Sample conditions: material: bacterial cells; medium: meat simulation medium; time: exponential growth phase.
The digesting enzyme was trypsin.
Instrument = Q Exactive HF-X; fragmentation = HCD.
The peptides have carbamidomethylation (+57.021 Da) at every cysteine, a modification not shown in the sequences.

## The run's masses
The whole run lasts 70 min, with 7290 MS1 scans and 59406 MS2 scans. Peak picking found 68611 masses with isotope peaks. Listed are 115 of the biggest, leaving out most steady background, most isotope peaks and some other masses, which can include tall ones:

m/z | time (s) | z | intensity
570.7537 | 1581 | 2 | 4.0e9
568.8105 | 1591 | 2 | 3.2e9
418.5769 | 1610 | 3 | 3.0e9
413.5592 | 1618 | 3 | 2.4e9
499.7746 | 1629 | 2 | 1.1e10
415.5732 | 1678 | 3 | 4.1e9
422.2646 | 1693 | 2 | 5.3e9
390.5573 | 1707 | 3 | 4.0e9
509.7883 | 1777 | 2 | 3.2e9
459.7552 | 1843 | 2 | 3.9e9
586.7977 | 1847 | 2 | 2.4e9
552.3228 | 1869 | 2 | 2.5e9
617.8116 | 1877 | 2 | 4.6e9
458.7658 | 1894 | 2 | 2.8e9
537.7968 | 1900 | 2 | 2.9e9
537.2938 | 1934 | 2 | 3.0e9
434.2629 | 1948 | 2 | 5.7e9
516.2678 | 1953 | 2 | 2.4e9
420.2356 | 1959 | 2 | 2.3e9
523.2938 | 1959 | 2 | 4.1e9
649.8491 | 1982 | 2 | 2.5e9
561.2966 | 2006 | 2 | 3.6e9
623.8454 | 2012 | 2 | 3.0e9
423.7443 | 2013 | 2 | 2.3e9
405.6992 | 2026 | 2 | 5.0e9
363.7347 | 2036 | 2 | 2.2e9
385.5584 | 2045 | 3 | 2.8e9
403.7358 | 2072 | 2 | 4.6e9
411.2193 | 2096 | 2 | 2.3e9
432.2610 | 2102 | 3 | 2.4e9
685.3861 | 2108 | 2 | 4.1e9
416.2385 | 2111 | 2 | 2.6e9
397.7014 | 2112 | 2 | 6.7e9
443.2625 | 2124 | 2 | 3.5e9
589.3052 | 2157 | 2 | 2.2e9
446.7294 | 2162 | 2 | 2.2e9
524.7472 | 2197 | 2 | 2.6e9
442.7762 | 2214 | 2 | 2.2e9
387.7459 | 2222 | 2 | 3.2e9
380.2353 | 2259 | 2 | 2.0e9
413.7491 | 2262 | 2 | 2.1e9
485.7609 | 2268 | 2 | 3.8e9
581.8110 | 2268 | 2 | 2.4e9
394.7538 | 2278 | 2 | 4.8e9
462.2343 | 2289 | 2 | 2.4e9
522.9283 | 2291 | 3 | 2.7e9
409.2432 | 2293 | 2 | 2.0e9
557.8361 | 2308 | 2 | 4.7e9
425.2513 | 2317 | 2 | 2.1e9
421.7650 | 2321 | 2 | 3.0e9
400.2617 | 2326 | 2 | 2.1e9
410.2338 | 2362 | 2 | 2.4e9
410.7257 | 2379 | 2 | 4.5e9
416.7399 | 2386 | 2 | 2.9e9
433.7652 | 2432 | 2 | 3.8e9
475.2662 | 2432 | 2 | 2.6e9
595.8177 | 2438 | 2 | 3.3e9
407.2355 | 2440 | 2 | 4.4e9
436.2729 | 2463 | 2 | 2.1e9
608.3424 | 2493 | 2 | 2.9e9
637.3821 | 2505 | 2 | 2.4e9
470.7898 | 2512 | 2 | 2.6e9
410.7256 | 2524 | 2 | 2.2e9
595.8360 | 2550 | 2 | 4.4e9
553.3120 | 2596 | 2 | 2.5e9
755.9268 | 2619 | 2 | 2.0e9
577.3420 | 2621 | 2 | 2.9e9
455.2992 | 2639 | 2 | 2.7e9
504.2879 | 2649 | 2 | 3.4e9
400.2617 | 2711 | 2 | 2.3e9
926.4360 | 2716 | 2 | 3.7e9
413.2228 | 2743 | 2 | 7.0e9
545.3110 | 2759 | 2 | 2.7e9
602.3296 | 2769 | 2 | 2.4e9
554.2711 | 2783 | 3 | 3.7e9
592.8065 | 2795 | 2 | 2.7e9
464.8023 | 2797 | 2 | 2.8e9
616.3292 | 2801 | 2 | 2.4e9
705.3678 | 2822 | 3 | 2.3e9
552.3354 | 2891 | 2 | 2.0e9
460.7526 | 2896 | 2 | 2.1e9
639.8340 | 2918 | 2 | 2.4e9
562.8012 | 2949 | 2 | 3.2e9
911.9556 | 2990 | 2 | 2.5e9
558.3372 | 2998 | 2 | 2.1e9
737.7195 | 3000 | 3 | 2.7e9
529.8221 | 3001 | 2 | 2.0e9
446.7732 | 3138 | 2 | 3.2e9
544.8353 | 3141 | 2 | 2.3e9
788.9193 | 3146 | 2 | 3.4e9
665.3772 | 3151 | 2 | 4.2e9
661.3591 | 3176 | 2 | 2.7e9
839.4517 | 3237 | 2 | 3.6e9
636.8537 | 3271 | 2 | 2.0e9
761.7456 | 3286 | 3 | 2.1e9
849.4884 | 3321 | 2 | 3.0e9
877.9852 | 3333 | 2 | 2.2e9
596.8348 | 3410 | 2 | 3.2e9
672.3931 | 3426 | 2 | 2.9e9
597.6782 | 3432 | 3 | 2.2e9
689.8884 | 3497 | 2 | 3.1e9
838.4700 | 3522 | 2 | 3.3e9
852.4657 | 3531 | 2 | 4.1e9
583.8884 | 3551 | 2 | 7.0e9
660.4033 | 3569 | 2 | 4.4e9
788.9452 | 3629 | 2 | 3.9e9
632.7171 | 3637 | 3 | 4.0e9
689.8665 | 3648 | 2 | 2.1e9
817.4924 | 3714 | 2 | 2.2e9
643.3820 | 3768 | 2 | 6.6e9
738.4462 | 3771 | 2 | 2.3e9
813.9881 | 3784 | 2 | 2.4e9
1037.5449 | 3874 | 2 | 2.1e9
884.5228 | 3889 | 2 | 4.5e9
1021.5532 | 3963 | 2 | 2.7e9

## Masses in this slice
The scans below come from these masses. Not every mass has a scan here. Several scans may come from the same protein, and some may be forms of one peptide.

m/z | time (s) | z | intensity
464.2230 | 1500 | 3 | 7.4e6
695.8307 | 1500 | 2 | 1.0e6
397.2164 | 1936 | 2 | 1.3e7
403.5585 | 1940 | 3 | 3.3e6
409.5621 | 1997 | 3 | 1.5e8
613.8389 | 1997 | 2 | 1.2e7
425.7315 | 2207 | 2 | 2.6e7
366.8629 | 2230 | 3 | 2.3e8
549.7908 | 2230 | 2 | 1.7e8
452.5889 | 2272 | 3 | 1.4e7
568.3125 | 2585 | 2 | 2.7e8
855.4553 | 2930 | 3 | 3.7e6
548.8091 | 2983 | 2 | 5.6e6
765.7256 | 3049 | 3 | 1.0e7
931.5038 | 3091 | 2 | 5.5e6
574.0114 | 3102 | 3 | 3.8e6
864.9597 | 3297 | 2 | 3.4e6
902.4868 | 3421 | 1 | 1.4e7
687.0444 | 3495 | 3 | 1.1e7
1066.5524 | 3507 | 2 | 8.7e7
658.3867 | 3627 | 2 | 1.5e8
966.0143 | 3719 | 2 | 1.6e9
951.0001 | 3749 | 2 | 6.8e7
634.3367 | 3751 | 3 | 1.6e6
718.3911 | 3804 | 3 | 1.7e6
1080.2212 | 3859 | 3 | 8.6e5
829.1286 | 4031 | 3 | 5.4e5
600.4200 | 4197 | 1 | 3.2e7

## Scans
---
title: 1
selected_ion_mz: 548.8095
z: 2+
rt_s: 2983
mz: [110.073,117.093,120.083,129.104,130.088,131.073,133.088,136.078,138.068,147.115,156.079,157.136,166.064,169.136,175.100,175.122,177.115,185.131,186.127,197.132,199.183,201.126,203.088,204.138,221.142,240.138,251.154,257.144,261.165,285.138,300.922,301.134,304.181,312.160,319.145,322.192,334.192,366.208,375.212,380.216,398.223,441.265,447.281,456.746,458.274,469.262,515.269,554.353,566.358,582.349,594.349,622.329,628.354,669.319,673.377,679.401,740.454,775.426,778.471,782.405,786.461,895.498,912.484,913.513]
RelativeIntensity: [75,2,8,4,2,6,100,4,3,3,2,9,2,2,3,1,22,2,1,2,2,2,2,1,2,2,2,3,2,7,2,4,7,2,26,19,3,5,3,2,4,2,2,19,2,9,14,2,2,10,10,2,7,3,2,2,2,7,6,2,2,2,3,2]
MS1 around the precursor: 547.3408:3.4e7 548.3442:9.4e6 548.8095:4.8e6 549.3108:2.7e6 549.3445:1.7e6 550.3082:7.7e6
Peptide candidates: {"ALHFLPVHY": "high, 99%"}
From: Lactate utilization protein C (CNY62_08475, A0A291BZ09)
What each peak is: 110.073 immonium H, 120.083 immonium F, 136.078 immonium Y, 157.136 a2, 169.136 int PV-28, 185.131 b2, 197.132 int PV, 251.154 int LH, 257.144 int HF-28, 261.165 int FL, 285.138 int HF, 301.134 y2-18, 304.181 b3-18, 319.145 y2, 322.192 b3, 334.192 int PVH, 398.223 int LHF, 441.265 a4, 447.281 int LPVH, 456.746 y7^2, 458.274 b8^2, 469.262 b4, 515.269 y4, 554.353 a5, 582.349 b5, 628.354 y5, 679.401 b6, 775.426 y6, 778.471 b7, 912.484 y7

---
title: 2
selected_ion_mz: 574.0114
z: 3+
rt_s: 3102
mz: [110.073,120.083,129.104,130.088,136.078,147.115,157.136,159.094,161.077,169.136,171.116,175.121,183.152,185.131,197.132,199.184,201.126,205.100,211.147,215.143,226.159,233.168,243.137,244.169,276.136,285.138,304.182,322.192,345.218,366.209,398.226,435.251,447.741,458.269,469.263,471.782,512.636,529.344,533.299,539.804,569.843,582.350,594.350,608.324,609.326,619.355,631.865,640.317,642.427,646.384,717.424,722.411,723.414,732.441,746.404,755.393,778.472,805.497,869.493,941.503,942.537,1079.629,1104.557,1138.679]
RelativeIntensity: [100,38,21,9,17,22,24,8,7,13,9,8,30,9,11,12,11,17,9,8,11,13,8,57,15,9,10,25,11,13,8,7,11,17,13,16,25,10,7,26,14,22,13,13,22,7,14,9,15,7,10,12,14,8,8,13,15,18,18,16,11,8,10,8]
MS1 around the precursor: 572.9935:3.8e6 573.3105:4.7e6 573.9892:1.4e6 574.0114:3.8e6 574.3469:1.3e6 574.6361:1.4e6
Against scan 1, the neutral mass is about 623.41 Da heavier. Recurring here: that scan's b2, b3, b4, b5, b7 and b8^2. Moved by the same mass: scan 1's y4 to 1138.679 (y10 here).
Peptide candidates: {"ALHFLPVHYIAITPK": "high, 99%"}
From: Lactate utilization protein C (CNY62_08475, A0A291BZ09)
What each peak is: 110.073 immonium H, 120.083 immonium F, 129.104 y1-18, 130.088 y1-17, 136.078 immonium Y, 147.115 y1, 157.136 a2, 169.136 int PV-28, 183.152 int LP-28, 185.131 b2, 197.132 int PV, 211.147 int LP, 215.143 int IT, 226.159 y2-18, 244.169 y2, 285.138 int HF, 304.182 b3-18, 322.192 b3, 345.218 y3, 398.226 int LHF, 458.269 b8^2, 469.263 b4, 471.782 y8^2, 512.636 y13^3, 529.344 y5, 539.804 b9^2, 569.843 y10^2, 582.350 b5, 631.865 b11^2, 642.427 y6, 778.472 b7, 805.497 y7, 1138.679 y10

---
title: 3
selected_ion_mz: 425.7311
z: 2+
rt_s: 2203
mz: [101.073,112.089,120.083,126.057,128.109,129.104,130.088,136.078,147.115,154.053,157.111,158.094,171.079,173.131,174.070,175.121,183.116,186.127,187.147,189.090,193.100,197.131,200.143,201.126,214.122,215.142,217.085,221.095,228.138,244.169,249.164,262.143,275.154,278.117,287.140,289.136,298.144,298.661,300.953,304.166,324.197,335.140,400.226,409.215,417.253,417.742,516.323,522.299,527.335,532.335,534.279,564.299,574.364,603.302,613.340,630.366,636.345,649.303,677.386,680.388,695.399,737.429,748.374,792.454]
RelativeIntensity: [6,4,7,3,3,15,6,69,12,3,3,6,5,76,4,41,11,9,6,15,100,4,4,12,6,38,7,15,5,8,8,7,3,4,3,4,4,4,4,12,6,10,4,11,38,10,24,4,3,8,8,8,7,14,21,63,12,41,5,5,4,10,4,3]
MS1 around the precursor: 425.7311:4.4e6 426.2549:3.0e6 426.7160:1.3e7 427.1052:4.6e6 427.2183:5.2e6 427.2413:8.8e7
Peptide candidates: {"GYNVLER": "high, 99%"}
From: YdhG-like domain-containing protein (CNY62_10255, A0A291BZT9)
What each peak is: 112.089 immonium R-17, 136.078 immonium Y, 157.111 y1-18, 158.094 y1-17, 175.121 y1, 186.127 int NV-28, 193.100 a2, 214.122 int NV, 221.095 b2, 278.117 int YN, 287.140 y2-17, 304.166 y2, 335.140 b3, 400.226 y3-17, 417.253 y3, 516.323 y4, 613.340 y5-17, 630.366 y5

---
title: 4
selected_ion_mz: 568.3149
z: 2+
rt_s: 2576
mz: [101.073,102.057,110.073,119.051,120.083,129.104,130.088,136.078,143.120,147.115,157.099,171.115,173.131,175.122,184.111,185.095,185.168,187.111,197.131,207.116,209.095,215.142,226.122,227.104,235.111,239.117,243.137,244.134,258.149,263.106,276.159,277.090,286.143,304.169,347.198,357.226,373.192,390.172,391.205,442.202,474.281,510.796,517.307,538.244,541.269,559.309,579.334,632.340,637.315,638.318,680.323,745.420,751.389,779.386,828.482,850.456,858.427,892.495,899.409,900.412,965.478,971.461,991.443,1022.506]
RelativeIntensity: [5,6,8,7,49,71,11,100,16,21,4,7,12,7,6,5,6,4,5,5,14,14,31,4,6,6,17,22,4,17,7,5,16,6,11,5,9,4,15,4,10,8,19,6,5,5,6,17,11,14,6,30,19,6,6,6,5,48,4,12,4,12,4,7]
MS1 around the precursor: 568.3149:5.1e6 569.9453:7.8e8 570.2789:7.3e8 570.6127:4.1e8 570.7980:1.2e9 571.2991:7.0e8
Peptide candidates: {"DKFLDGLAEK": "fairly high, 90%"}
From: Lactate utilization protein C (CNY62_08475, A0A291BZ09)
What each peak is: 102.057 immonium E, 120.083 immonium F, 129.104 y1-18, 130.088 y1-17, 147.115 y1, 226.122 b2-18, 227.104 b2-17, 244.134 b2, 258.149 y2-18, 276.159 y2, 347.198 y3, 373.192 b3-18, 391.205 b3, 510.796 y9^2, 517.307 y5, 559.309 prec-18^2, 632.340 y6, 745.420 y7, 892.495 y8
Probable co-eluting peptide: LGDVGDYIQR, 2+, precursor 568.30. Ions: 171.115 b2, 175.122 y1, 286.143 b3, 579.334 y4, 751.389 y6, 850.456 y7, 965.478 y8, 1022.506 y9

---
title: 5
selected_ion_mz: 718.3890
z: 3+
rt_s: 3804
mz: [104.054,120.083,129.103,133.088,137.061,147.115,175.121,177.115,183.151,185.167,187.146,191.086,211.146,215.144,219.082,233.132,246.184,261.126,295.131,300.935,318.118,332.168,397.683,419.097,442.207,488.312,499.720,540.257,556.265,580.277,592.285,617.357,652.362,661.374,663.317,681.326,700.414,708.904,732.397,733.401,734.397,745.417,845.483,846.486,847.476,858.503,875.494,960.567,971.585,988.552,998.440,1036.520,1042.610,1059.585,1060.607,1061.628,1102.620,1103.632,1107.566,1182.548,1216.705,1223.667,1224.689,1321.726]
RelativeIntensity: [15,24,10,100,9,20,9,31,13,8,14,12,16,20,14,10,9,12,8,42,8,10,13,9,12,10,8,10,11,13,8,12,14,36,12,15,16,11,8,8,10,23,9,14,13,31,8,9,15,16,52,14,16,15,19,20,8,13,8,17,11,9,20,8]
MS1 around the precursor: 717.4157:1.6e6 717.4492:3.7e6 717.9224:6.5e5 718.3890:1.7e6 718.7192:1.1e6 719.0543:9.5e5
Peptide candidates: {"HVDDITMADIALLQEELVK": "high, 99%"}
From: Uncharacterized protein (CNY62_02495, A0A1D2K9E6)
What each peak is: 104.054 immonium M, 129.103 y1-18, 147.115 y1, 246.184 y2, 318.118 int MAD, 397.683 b7-18^2, 442.207 b8^2, 488.312 y4, 499.720 b9^2, 556.265 b10^2, 580.277 b5, 617.357 y5, 663.317 b6-18, 681.326 b6, 745.417 y6, 858.503 y7, 971.585 y8, 998.440 b9, 1182.548 b11

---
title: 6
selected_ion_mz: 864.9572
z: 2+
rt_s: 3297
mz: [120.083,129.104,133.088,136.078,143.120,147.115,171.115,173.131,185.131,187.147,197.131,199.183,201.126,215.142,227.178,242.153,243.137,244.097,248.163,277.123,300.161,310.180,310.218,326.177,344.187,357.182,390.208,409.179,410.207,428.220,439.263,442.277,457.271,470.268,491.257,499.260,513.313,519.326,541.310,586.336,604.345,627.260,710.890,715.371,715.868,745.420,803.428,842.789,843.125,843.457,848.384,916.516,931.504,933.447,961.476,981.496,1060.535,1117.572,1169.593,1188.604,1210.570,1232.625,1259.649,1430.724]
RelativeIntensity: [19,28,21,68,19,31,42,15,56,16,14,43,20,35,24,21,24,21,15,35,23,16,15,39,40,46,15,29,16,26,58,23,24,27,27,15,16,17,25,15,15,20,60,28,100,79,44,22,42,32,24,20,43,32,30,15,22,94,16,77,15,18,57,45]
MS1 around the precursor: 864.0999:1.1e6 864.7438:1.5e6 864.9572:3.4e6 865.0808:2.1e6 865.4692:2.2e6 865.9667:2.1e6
Peptide candidates: {"GLADLAAGEWPEATVTK": "high, 99%"}
From: Lactate utilization protein C (CNY62_08475, A0A291BZ09)
What each peak is: 129.104 y1-18, 143.120 a2, 147.115 y1, 171.115 b2, 242.153 b3, 248.163 y2, 300.161 int LAD, 357.182 b4, 470.268 b5, 513.313 a6, 519.326 y5, 541.310 b6, 745.420 y7, 931.504 y8, 1060.535 y9, 1117.572 y10, 1188.604 y11, 1259.649 y12

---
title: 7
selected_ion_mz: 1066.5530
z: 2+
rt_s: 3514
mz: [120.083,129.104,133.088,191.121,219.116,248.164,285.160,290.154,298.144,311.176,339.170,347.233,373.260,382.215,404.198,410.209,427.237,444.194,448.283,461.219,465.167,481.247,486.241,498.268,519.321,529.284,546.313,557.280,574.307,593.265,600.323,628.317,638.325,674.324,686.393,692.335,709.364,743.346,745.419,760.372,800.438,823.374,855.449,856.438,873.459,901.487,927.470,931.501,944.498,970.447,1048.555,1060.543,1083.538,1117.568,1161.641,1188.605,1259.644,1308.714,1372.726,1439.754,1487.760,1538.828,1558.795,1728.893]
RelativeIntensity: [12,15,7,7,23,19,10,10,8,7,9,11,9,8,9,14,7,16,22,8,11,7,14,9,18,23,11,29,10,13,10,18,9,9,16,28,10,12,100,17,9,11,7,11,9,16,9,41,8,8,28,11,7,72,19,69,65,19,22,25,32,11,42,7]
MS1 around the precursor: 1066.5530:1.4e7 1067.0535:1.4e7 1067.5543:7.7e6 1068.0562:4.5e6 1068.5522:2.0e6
Relative to scan 6, this peptide measures about 403.19 Da heavier. Recurring here: scan 6's y2, y5, y7, y8, y9, y10, y11 and y12. Moved by the same mass: that scan's b2 to 574.307 (b6 here), b4 to 760.372 (b8 here), b5 to 873.459 (b9 here), b6 to 944.498 (b10 here).
Peptide candidates: {"FAANGLADLAAGEWPEATVTK": "high, 99%"}
From: Lactate utilization protein C (CNY62_08475, A0A291BZ09)
What each peak is: 120.083 immonium F, 129.104 y1-18, 191.121 a2, 219.116 b2, 248.164 y2, 285.160 int NGL, 290.154 b3, 298.144 int PEA, 347.233 y3, 404.198 b4, 444.194 b5-17, 448.283 y4, 461.219 b5, 519.321 y5, 546.313 a6, 557.280 b6-17, 574.307 b6, 628.317 b7-17, 743.346 b8-17, 745.419 y7, 760.372 b8, 855.449 b9-18, 856.438 y17-17^2, 873.459 b9, 927.470 b10-17, 931.501 y8, 944.498 b10, 1060.543 y9, 1117.568 y10, 1188.605 y11, 1259.644 y12, 1372.726 y13, 1487.760 y14, 1558.795 y15, 1728.893 y17

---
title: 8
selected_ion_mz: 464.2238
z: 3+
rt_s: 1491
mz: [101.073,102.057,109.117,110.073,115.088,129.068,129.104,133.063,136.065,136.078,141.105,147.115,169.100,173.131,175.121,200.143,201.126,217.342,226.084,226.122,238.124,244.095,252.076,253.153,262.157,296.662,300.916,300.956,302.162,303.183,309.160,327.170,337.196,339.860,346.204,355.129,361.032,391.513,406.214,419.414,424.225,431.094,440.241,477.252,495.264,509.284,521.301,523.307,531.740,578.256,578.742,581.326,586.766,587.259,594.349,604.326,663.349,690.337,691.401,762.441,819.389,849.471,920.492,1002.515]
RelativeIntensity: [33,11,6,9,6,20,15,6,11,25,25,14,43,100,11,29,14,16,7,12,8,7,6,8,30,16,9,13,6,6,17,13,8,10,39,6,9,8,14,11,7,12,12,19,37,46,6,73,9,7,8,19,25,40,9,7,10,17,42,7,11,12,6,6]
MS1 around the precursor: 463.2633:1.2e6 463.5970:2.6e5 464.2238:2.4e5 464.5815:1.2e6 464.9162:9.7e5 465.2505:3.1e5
Peptide candidates: {"SLQNEESYHQR": "high, 99%"}
From: LysR family transcriptional regulator (BTBSAS_50121, A0A1D2LPE4)
What each peak is: 101.073 immonium Q, 102.057 immonium E, 110.073 immonium H, 136.078 immonium Y, 173.131 a2, 175.121 y1, 201.126 b2, 302.162 y4^2, 303.183 y2, 440.241 y3, 531.740 y8^2, 586.766 y9-18^2, 587.259 y9-17^2, 690.337 y5, 819.389 y6

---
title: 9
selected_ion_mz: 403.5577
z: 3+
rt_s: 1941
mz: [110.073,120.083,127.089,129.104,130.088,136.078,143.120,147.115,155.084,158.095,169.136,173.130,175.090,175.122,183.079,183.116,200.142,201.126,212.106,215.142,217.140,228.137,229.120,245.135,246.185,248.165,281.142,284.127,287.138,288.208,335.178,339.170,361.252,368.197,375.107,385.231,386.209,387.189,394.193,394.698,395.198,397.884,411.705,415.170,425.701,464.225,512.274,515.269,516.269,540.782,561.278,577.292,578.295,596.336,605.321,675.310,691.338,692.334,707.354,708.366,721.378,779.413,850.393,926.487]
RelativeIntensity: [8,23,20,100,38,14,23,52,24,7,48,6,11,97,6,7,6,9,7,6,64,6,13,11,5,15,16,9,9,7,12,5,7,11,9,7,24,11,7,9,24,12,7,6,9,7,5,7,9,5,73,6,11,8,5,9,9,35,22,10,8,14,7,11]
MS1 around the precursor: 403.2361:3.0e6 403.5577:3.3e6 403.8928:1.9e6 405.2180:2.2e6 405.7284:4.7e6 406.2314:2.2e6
Peptide candidates: {"KGPFAD(-18.01)DHLVK": "low, 50%", "KGPFADD(-18.01)HLVK": "very low, 35%"}
From: Small ribosomal subunit protein uS19 (rpsS, A0A1D2LH67)
What each peak is (first sequence): 110.073 immonium H, 120.083 immonium F, 129.104 y1-18, 130.088 y1-17, 147.115 y1, 246.185 y2, 397.884 prec-17^3, 425.701 b8^2, 512.274 y9^2, 540.782 y10^2, 708.366 y6, 779.413 y7, 850.393 b8, 926.487 y8

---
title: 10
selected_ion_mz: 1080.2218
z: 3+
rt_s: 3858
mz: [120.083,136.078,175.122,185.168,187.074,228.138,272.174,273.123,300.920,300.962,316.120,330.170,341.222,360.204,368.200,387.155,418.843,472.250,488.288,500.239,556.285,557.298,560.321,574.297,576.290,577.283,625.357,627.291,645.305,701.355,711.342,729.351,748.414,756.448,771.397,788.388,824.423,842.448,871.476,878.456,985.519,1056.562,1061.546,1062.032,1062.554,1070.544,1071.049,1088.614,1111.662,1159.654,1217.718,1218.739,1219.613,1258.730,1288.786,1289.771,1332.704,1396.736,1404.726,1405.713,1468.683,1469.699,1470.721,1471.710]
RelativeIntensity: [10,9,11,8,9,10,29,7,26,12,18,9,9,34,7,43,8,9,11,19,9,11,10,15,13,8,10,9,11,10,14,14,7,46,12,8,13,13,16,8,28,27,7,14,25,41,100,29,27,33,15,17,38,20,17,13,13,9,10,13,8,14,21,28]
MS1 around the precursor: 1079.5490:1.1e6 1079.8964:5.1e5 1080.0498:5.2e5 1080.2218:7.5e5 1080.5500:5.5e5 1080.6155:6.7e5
Peptide candidates: {"DAEAIQTIYNDAVLNTTAIYANDPVTVANR isolated at M+2": "low, 40%", "DAEAIQTIYNDAVLN(+0.98)TTAIYANDPVTVANR isolated at M+1": "very low, 25%", "DAEAIQTIYN(+0.98)DAVLNTTAIYANDPVTVANR isolated at M+1": "very low, 25%"}
From: N-acetyltransferase (BTBSAS_220023, A0A1D2L9X4)
What each peak is (first sequence): 136.078 immonium Y, 175.122 y1, 187.074 b2, 316.120 b3, 360.204 y3, 387.155 b4, 472.250 a5, 500.239 b5, 560.321 y5, 701.355 a7, 711.342 b7-18, 729.351 b7, 756.448 y7, 824.423 b8-18, 871.476 y8, 985.519 y9, 1056.562 y10, 1219.613 y11, 1332.704 y12

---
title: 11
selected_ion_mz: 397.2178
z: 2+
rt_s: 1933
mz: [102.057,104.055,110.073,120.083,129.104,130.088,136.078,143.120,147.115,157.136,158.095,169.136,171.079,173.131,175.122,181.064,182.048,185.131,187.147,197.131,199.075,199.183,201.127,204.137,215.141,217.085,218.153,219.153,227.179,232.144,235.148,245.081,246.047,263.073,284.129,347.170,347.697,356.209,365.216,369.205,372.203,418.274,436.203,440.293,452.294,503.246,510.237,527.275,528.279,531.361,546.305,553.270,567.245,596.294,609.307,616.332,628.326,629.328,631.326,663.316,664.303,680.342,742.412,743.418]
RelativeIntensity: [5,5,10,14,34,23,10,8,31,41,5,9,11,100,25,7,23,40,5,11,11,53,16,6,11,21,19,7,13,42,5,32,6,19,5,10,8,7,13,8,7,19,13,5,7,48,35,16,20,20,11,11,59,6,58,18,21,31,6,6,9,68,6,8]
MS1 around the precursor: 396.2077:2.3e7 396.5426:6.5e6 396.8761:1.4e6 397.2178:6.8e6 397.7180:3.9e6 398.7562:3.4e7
Peptide candidates: {"IAVYDGR": "high, 99%"}
From: Small ribosomal subunit protein uS19 (rpsS, A0A1D2LH67)
What each peak is: 136.078 immonium Y, 157.136 a2, 158.095 y1-17, 175.122 y1, 185.131 b2, 232.144 y2, 347.170 y3, 510.237 y4, 609.307 y5, 663.316 y6-17, 680.342 y6

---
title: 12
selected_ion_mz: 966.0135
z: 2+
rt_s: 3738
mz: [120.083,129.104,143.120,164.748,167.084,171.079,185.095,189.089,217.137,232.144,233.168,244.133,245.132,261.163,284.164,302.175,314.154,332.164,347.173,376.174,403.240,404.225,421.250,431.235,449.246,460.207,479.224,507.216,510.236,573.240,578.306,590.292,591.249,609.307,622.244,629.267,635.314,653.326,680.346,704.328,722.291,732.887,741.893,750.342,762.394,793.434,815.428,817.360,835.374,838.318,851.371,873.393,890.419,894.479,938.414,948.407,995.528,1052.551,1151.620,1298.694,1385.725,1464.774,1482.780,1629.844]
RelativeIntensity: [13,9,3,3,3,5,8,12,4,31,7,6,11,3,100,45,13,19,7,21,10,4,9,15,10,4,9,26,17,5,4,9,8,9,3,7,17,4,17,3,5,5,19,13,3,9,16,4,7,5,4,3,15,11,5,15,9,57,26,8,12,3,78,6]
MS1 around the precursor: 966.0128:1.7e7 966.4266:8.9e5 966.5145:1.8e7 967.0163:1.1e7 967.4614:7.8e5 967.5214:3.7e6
Compared with scan 11, the neutral mass is about 1137.59 Da heavier. Recurring here: scan 11's y2, y3, y4, y5 and y6.
Peptide candidates: {"STIFPSFVGTTIAVYDGR": "high, 99%"}
From: Small ribosomal subunit protein uS19 (rpsS, A0A1D2LH67)
What each peak is: 120.083 immonium F, 167.084 int PS-18, 171.079 b2-18, 185.095 int PS, 189.089 b2, 217.137 int FP-28, 232.144 y2, 233.168 int IF-28, 245.132 int FP, 261.163 int IF, 284.164 b3-18, 302.175 b3, 314.154 int FPS-18, 332.164 int FPS, 347.173 y3, 421.250 a4, 431.235 b4-18, 449.246 b4, 510.236 y4, 609.307 y5, 680.346 y6, 732.887 y14-18^2, 741.893 y14^2, 762.394 b7-18, 793.434 y7, 815.428 y15^2, 894.479 y8, 995.528 y9, 1052.551 y10, 1151.620 y11, 1298.694 y12, 1385.725 y13, 1464.774 y14-18, 1482.780 y14, 1629.844 y15

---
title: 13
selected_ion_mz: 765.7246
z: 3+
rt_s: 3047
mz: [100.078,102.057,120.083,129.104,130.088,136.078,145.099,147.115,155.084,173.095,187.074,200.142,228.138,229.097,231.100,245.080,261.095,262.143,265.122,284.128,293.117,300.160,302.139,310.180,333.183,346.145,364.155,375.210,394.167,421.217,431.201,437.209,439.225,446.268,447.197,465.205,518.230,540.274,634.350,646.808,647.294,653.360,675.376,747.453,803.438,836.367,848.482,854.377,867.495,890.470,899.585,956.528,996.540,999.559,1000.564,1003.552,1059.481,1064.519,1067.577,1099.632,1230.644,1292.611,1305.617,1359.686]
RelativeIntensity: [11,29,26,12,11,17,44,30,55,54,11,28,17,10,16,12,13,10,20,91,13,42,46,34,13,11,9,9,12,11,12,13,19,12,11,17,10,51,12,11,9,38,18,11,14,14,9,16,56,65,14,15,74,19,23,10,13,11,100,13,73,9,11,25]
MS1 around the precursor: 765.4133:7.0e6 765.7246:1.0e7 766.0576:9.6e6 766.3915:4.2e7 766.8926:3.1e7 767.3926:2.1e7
Peptide candidates: {"EDVPHFEPLNNLSQTQLADK": "high, 99%"}
From: Lactate utilization protein C (CNY62_08475, A0A291BZ09)
What each peak is: 102.057 a1, 120.083 immonium F, 129.104 y1-18, 130.088 y1-17, 147.115 y1, 245.080 b2, 262.143 y2, 300.160 int LAD, 333.183 y3, 446.268 y4, 646.808 b11^2, 675.376 y6, 803.438 y7, 836.367 b7-18, 854.377 b7, 890.470 y8, 1003.552 y9, 1064.519 b9, 1292.611 b11
Probable co-eluting peptide: ATEYAETLLTEYK, 2+, precursor 766.39. Ions: 173.095 b2, 302.139 b3, 310.180 y2, 439.225 y3, 465.205 b4, 540.274 y4, 653.360 y5, 867.495 y7, 996.540 y8, 1067.577 y9, 1230.644 y10, 1359.686 y11

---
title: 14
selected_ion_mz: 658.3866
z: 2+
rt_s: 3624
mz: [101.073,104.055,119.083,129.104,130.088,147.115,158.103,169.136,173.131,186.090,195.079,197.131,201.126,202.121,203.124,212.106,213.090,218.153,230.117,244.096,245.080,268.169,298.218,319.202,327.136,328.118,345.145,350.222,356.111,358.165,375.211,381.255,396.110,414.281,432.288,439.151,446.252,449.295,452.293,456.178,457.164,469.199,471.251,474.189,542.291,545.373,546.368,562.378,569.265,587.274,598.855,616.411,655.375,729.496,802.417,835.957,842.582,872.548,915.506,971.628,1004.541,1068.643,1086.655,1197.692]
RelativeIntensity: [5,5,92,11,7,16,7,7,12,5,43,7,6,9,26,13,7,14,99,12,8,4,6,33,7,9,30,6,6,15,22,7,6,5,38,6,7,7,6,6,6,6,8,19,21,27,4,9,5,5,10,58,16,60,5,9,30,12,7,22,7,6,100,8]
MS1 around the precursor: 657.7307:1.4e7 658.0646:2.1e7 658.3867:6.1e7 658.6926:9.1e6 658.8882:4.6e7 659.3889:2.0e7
Peptide candidates: {"TQDELLAILTAK": "high, 99%"}
From: Lactate utilization protein C (CNY62_08475, A0A291BZ09)
What each peak is: 101.073 immonium Q, 129.104 y1-18, 130.088 y1-17, 147.115 y1, 201.126 y2-17, 202.121 a2, 212.106 b2-18, 213.090 b2-17, 218.153 y2, 230.117 b2, 244.096 int QD, 245.080 int DE, 298.218 int LLA, 319.202 y3, 327.136 b3-18, 328.118 b3-17, 345.145 b3, 358.165 int DEL, 414.281 y4-18, 432.288 y4, 456.178 b4-18, 457.164 b4-17, 471.251 int DELL, 474.189 b4, 545.373 y5, 569.265 b5-18, 587.274 b5, 598.855 y11-18^2, 616.411 y6, 729.496 y7, 842.582 y8, 971.628 y9, 1068.643 y10-18, 1086.655 y10, 1197.692 y11-17

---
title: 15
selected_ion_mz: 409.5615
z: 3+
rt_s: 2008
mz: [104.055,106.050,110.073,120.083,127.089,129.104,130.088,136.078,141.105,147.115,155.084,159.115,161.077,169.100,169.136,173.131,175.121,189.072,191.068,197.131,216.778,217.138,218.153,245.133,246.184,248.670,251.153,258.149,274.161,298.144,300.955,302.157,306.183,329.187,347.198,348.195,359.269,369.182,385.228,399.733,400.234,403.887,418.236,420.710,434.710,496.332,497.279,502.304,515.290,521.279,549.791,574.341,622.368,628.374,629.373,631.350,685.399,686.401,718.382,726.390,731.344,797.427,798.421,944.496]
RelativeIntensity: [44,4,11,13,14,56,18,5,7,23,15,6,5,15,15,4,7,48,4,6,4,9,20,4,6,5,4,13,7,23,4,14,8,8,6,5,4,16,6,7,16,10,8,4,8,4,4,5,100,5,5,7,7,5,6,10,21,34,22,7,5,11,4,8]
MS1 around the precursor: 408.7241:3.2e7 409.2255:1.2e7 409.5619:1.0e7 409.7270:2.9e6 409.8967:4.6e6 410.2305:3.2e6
Peptide candidates: {"KGPFADDHLVK": "high, 99%"}
From: Small ribosomal subunit protein uS19 (rpsS, A0A1D2LH67)
What each peak is: 110.073 immonium H, 120.083 immonium F, 129.104 y1-18, 130.088 y1-17, 147.115 y1, 169.100 b2-17, 246.184 y2, 248.670 y4^2, 302.157 int GPF, 306.183 y5^2, 359.269 y3, 403.887 prec-17^3, 434.710 b8^2, 496.332 y4, 521.279 y9^2, 549.791 y10^2, 726.390 y6, 731.344 b7, 797.427 y7, 944.496 y8

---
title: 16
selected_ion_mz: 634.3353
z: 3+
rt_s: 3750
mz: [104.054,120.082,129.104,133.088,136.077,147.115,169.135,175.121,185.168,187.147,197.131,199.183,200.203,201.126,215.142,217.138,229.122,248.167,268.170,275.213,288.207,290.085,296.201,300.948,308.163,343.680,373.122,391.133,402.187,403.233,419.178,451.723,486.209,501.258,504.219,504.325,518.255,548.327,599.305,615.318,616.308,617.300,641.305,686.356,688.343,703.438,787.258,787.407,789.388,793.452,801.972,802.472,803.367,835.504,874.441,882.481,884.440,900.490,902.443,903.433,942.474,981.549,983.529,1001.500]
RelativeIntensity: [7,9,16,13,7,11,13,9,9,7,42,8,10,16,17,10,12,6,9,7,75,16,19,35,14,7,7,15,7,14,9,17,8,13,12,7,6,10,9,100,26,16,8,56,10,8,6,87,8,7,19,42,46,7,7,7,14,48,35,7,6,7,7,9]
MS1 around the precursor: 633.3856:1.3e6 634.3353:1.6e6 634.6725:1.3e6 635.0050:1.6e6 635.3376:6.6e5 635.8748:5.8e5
Peptide candidates: {"CETLLADVVLTAPDDLR": "high, 99%"}
From: Lactate utilization protein C (CNY62_08475, A0A291BZ09)
What each peak is: 175.121 y1, 187.147 int TL-28, 197.131 int TL-18, 201.126 int DL-28, 215.142 int TL, 229.122 int DL, 288.207 y2, 290.085 b2, 308.163 y5^2, 343.680 y6^2, 373.122 b3-18, 391.133 b3, 403.233 y3, 486.209 b4-18, 504.219 b4, 615.318 y5, 617.300 b5, 686.356 y6, 688.343 b6, 787.407 y7, 803.367 b7, 874.441 a8, 882.481 y8-18, 900.490 y8, 902.443 b8, 981.549 y9-18, 1001.500 b9

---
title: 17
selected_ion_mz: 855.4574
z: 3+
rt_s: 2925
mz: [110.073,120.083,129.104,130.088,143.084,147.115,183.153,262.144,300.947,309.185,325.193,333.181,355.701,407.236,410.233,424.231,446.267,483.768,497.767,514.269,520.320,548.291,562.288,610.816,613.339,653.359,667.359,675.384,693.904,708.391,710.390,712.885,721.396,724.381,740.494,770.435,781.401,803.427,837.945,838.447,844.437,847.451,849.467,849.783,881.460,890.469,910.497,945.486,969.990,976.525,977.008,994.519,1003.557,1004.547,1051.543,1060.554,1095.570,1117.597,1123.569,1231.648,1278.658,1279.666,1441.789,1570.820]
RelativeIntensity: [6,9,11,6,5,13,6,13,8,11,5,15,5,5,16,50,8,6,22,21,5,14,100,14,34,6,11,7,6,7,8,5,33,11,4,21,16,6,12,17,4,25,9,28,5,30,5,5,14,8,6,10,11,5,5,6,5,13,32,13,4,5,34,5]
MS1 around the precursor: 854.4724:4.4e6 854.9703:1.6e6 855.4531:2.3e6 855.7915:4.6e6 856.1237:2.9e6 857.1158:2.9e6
Relative to scan 13, this peptide measures about 269.20 Da heavier. Shared peaks include that scan's y1, y2, y3, y4, y8 and y9. Shifted by that mass, divided by the ion's charge: that scan's b2 to 514.269 (b4 here), b7 to 1123.569 (b9 here), b11^2 to 781.401 (b13^2 here).
Peptide candidates: {"IREDVPHFEPLNNLSQTQLADK": "high, 99%"}
From: Lactate utilization protein C (CNY62_08475, A0A291BZ09)
What each peak is: 110.073 immonium H, 120.083 immonium F, 129.104 y1-18, 130.088 y1-17, 147.115 y1, 262.144 y2, 325.193 int PLN, 333.181 y3, 355.701 b6^2, 424.231 b7^2, 446.267 y4, 497.767 b8^2, 514.269 b4, 562.288 b9^2, 610.816 b10^2, 613.339 b5, 667.359 b11^2, 710.390 b6, 712.885 y13-17^2, 721.396 y13^2, 724.381 b12^2, 781.401 b13^2, 837.945 b14^2, 838.447 b14^2 iso1, 847.451 b7, 849.783 prec-17^3, 881.460 b15^2, 890.469 y8, 945.486 b16^2, 994.519 b8, 1003.557 y9, 1051.543 b18-17^2, 1095.570 a9, 1117.597 y10, 1123.569 b9, 1231.648 y11, 1441.789 y13, 1570.820 y14

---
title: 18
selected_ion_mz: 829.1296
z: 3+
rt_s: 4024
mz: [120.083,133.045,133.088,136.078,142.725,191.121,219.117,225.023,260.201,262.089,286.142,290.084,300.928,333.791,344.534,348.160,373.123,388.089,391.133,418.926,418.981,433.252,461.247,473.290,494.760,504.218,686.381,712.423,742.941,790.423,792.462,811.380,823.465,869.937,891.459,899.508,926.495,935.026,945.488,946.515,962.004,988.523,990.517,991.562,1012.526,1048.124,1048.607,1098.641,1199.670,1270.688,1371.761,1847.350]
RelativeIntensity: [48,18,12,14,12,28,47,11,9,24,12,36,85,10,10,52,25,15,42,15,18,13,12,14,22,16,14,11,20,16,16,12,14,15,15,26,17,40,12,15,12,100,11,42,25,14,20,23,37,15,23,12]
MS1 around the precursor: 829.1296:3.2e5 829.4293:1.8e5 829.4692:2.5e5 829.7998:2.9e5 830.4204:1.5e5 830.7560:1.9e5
Relative to scan 16, this peptide measures about 584.38 Da heavier. Shared peaks include scan 16's b2, b3 and b4. Shifted by that mass: that scan's y7 to 1371.761 (y12 here).
Peptide candidates: {"CETLLADVVLTAPDDLRETLLK": "fairly high, 90%"}
From: Lactate utilization protein C (CNY62_08475, A0A291BZ09)
What each peak is: 133.045 a1, 260.201 y2, 262.089 a2, 286.142 int ADV, 290.084 b2, 373.123 b3-18, 391.133 b3, 504.218 b4, 686.381 y12^2, 742.941 y13^2, 792.462 y14^2, 899.508 y16^2, 926.495 y17-17^2, 935.026 y17^2, 991.562 y18^2, 1048.124 y19^2, 1098.641 y20^2, 1199.670 y10, 1270.688 y11, 1371.761 y12

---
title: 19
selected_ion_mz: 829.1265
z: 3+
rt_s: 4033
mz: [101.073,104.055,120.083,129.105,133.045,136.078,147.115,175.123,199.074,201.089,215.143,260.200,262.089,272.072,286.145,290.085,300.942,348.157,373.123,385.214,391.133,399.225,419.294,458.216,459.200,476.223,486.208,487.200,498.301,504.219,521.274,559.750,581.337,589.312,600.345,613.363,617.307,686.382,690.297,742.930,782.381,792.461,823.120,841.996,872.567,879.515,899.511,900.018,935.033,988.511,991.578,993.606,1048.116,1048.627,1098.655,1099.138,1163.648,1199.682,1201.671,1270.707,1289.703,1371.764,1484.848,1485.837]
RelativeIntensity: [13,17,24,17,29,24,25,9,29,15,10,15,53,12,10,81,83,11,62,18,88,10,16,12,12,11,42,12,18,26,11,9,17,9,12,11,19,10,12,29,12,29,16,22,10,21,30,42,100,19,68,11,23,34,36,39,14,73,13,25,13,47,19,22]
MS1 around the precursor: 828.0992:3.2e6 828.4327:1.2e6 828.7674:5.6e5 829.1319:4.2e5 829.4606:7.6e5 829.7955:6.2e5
The same precursor as scan 18 and at about the same time. Shared peaks include scan 18's y12^2, y13^2, y14^2, y16^2, y17^2, y18^2, y19^2 and y20^2.
Peptide candidates: {"CETLLADVVLTAPDDLRETLLK": "high, 99%"}
From: Lactate utilization protein C (CNY62_08475, A0A291BZ09)
What each peak is: 129.105 y1-18, 133.045 a1, 147.115 y1, 215.143 int TL, 260.200 y2, 262.089 a2, 272.072 b2-18, 286.145 int ADV, 290.085 b2, 373.123 b3-18, 385.214 int ADVV, 391.133 b3, 476.223 a4, 486.208 b4-18, 504.219 b4, 589.312 a5, 600.345 y10^2, 617.307 b5, 686.382 y12^2, 742.930 y13^2, 792.461 y14^2, 823.120 prec-18^3, 841.996 y15^2, 872.567 y7, 899.511 y16^2, 900.018 y16^2 iso1, 935.033 y17^2, 991.578 y18^2, 1048.116 y19^2, 1098.655 y20^2, 1199.682 y10, 1270.707 y11, 1371.764 y12, 1484.848 y13

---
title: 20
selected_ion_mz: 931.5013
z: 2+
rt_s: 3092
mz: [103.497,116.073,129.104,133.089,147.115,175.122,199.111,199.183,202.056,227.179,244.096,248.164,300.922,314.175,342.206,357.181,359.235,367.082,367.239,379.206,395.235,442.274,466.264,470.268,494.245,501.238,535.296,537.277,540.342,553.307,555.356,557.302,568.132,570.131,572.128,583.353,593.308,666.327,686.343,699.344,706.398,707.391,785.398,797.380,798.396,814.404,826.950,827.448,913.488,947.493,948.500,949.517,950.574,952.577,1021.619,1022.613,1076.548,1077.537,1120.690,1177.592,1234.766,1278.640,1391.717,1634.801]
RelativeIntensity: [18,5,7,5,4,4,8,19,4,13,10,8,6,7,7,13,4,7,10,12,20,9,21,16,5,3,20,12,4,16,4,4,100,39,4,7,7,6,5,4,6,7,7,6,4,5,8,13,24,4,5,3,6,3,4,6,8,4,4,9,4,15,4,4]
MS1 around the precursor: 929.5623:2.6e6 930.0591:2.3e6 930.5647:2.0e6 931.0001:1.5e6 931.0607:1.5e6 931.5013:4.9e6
Peptide candidates: {"LIDQLTTYVQEDKPTP isolated at M+1": "high, 99%"}
From: LysR family transcriptional regulator (BTBSAS_50121, A0A1D2LPE4)
What each peak is: 116.073 y1, 199.111 y2-18, 199.183 a2, 227.179 b2, 314.175 y3, 342.206 b3, 357.181 int IDQ, 442.274 y4, 470.268 b4, 501.238 int QEDK, 555.356 a5, 557.302 y5, 583.353 b5, 686.343 y6, 797.380 y7-17, 814.404 y7, 1076.548 y9, 1177.592 y10, 1278.640 y11, 1391.717 y12, 1634.801 y14

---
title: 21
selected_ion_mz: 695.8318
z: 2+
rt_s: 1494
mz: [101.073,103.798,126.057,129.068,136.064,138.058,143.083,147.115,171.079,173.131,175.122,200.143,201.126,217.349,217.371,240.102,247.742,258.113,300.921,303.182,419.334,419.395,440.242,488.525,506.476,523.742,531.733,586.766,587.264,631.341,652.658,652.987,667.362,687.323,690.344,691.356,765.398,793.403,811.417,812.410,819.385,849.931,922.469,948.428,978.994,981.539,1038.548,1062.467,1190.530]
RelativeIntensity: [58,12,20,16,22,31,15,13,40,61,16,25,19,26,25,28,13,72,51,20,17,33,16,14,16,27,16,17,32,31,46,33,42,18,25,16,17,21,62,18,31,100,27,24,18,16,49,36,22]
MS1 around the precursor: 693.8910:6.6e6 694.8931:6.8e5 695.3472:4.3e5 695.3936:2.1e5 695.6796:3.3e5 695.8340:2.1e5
The same neutral mass as scan 8, at another charge and at about the same time. The peaks in common include that scan's b2, y1, y2, y3, y5, y6 and y8^2.
Peptide candidates: {"SLQNEESYHQR": "high, 99%"}
From: LysR family transcriptional regulator (BTBSAS_50121, A0A1D2LPE4)
What each peak is: 101.073 immonium Q, 173.131 a2, 175.122 y1, 201.126 b2, 303.182 y2, 440.242 y3, 531.733 y8^2, 586.766 y9-18^2, 587.264 y9-17^2, 687.323 prec-17^2, 690.344 y5, 819.385 y6, 948.428 y7, 1062.467 y8, 1190.530 y9

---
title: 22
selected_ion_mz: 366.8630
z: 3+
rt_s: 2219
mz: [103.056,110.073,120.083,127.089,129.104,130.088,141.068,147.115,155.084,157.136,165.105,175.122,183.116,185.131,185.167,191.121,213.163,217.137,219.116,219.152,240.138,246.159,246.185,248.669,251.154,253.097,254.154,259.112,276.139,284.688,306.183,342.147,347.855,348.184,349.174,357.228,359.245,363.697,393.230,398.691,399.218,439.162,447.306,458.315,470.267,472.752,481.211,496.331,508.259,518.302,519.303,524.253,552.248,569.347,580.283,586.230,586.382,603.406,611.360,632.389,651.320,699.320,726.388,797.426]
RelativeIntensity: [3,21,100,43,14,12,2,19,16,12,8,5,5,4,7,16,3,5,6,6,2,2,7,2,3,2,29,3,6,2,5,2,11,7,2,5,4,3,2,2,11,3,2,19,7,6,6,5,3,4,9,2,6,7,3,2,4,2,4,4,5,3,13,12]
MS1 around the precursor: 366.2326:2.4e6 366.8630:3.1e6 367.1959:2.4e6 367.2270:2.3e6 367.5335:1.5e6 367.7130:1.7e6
Against scan 15, the neutral mass is about 128.10 Da lighter. The peaks in common include that scan's y1, y2, y4, y4^2, y5^2, y6 and y7.
Peptide candidates: {"GPFADDHLVK": "high, 99%"}
From: Small ribosomal subunit protein uS19 (rpsS, A0A1D2LH67)
What each peak is: 110.073 immonium H, 120.083 immonium F, 127.089 a2, 129.104 y1-18, 130.088 y1-17, 147.115 y1, 155.084 b2, 185.167 int LV-28, 191.121 int FA-28, 213.163 int LV, 219.116 int FA, 246.185 y2, 248.669 y4^2, 251.154 int HL, 253.097 int DH, 306.183 y5^2, 347.855 y9^3, 363.697 y6^2, 399.218 y7^2, 439.162 int ADDH, 472.752 y8^2, 481.211 int DDHL, 496.331 y4, 611.360 y5, 726.388 y6, 797.426 y7

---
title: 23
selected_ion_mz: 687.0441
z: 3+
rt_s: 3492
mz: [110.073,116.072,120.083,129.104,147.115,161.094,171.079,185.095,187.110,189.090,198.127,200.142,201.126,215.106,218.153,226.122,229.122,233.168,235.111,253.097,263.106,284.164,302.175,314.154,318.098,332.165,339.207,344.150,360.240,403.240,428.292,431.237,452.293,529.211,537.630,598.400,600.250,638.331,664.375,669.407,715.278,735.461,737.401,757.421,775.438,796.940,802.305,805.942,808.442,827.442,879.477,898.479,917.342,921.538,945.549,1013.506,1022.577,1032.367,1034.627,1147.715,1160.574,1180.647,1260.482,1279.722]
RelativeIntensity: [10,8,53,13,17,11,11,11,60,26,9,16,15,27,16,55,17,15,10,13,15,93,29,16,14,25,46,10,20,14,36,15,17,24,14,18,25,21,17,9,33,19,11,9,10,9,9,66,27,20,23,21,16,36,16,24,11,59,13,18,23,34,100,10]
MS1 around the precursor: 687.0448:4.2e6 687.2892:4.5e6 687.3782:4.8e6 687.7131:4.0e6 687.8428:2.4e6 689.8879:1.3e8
Compared with scan 12, the neutral mass is about 128.10 Da heavier. The peaks in common include scan 12's b2 and b3. Shifted by that mass: scan 12's y2 to 360.240 (y3 here), y4 to 638.331 (y5 here), y5 to 737.401 (y6 here), y6 to 808.442 (y7 here), y8 to 1022.577 (y9 here).
Peptide candidates: {"STIFPSFVGTTIAVYDGRK": "high, 99%"}
From: Small ribosomal subunit protein uS19 (rpsS, A0A1D2LH67)
What each peak is: 120.083 immonium F, 129.104 y1-18, 147.115 y1, 161.094 a2, 171.079 b2-18, 189.090 b2, 284.164 b3-18, 302.175 b3, 314.154 int FPS-18, 332.165 int FPS, 360.240 y3, 431.237 b4-18, 638.331 y5, 737.401 y6, 757.421 y14^2, 796.940 y15-18^2, 805.942 y15^2, 808.442 y7, 879.477 b8, 1022.577 y9, 1180.647 y11, 1279.722 y12
Probable co-eluting peptide: DVFDAYFELQK, 2+, precursor 687.84. Ions: 215.106 b2, 664.375 y5, 827.442 y6, 898.479 y7, 1013.506 y8, 1160.574 y9

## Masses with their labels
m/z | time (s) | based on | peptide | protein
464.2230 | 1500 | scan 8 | SLQNEESYHQR | LysR family transcriptional regulator (A0A1D2LPE4)
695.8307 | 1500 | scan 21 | SLQNEESYHQR | LysR family transcriptional regulator (A0A1D2LPE4)
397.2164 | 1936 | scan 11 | IAVYDGR | rpsS
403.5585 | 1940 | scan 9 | KGPFAD(-18.01)DHLVK (site uncertain) | rpsS
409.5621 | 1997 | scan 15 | KGPFADDHLVK | rpsS
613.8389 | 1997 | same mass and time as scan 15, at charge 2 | KGPFADDHLVK | rpsS
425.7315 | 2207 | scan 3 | GYNVLER | YdhG-like domain-containing protein (A0A291BZT9)
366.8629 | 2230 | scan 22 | GPFADDHLVK | rpsS
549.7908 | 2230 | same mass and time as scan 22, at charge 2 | GPFADDHLVK | rpsS
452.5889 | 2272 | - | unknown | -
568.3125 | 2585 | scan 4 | DKFLDGLAEK | Lactate utilization protein C (A0A291BZ09)
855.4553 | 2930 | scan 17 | IREDVPHFEPLNNLSQTQLADK | Lactate utilization protein C (A0A291BZ09)
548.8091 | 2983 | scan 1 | ALHFLPVHY | Lactate utilization protein C (A0A291BZ09)
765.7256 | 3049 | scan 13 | EDVPHFEPLNNLSQTQLADK | Lactate utilization protein C (A0A291BZ09)
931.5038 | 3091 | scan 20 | LIDQLTTYVQEDKPTP isolated at M+1 | LysR family transcriptional regulator (A0A1D2LPE4)
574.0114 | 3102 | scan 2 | ALHFLPVHYIAITPK | Lactate utilization protein C (A0A291BZ09)
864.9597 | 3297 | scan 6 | GLADLAAGEWPEATVTK | Lactate utilization protein C (A0A291BZ09)
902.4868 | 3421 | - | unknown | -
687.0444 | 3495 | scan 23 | STIFPSFVGTTIAVYDGRK | rpsS
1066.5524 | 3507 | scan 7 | FAANGLADLAAGEWPEATVTK | Lactate utilization protein C (A0A291BZ09)
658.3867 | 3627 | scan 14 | TQDELLAILTAK | Lactate utilization protein C (A0A291BZ09)
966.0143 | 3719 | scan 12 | STIFPSFVGTTIAVYDGR | rpsS
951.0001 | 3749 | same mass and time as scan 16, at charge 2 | CETLLADVVLTAPDDLR | Lactate utilization protein C (A0A291BZ09)
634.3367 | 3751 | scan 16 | CETLLADVVLTAPDDLR | Lactate utilization protein C (A0A291BZ09)
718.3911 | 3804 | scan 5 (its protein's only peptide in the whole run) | HVDDITMADIALLQEELVK | Uncharacterized protein (A0A1D2K9E6) (rests on one peptide)
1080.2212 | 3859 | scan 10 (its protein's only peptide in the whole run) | DAEAIQTIYNDAVLNTTAIYANDPVTVANR isolated at M+2 (uncertain) | N-acetyltransferase (A0A1D2L9X4) (rests on one peptide)
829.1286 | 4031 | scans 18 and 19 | CETLLADVVLTAPDDLRETLLK | Lactate utilization protein C (A0A291BZ09)
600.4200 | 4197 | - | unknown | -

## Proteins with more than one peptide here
- Scans 1, 2, 4, 6, 7, 13, 14, 16, 17, 18 and 19: 10 peptides of Lactate utilization protein C (CNY62_08475, A0A291BZ09). These scans cover residues 11-20, 26-81, 99-119 and 165-179 of its 240 residues.
- Scans 8, 20 and 21: 2 peptides of LysR family transcriptional regulator (BTBSAS_50121, A0A1D2LPE4). These scans cover residues 81-91 and 265-280 of its 280 residues.
- Scans 9, 11, 12, 15, 22 and 23: 5 peptides of Small ribosomal subunit protein uS19 (rpsS, A0A1D2LH67). These scans cover residues 7-17 and 38-56 of its 91 residues.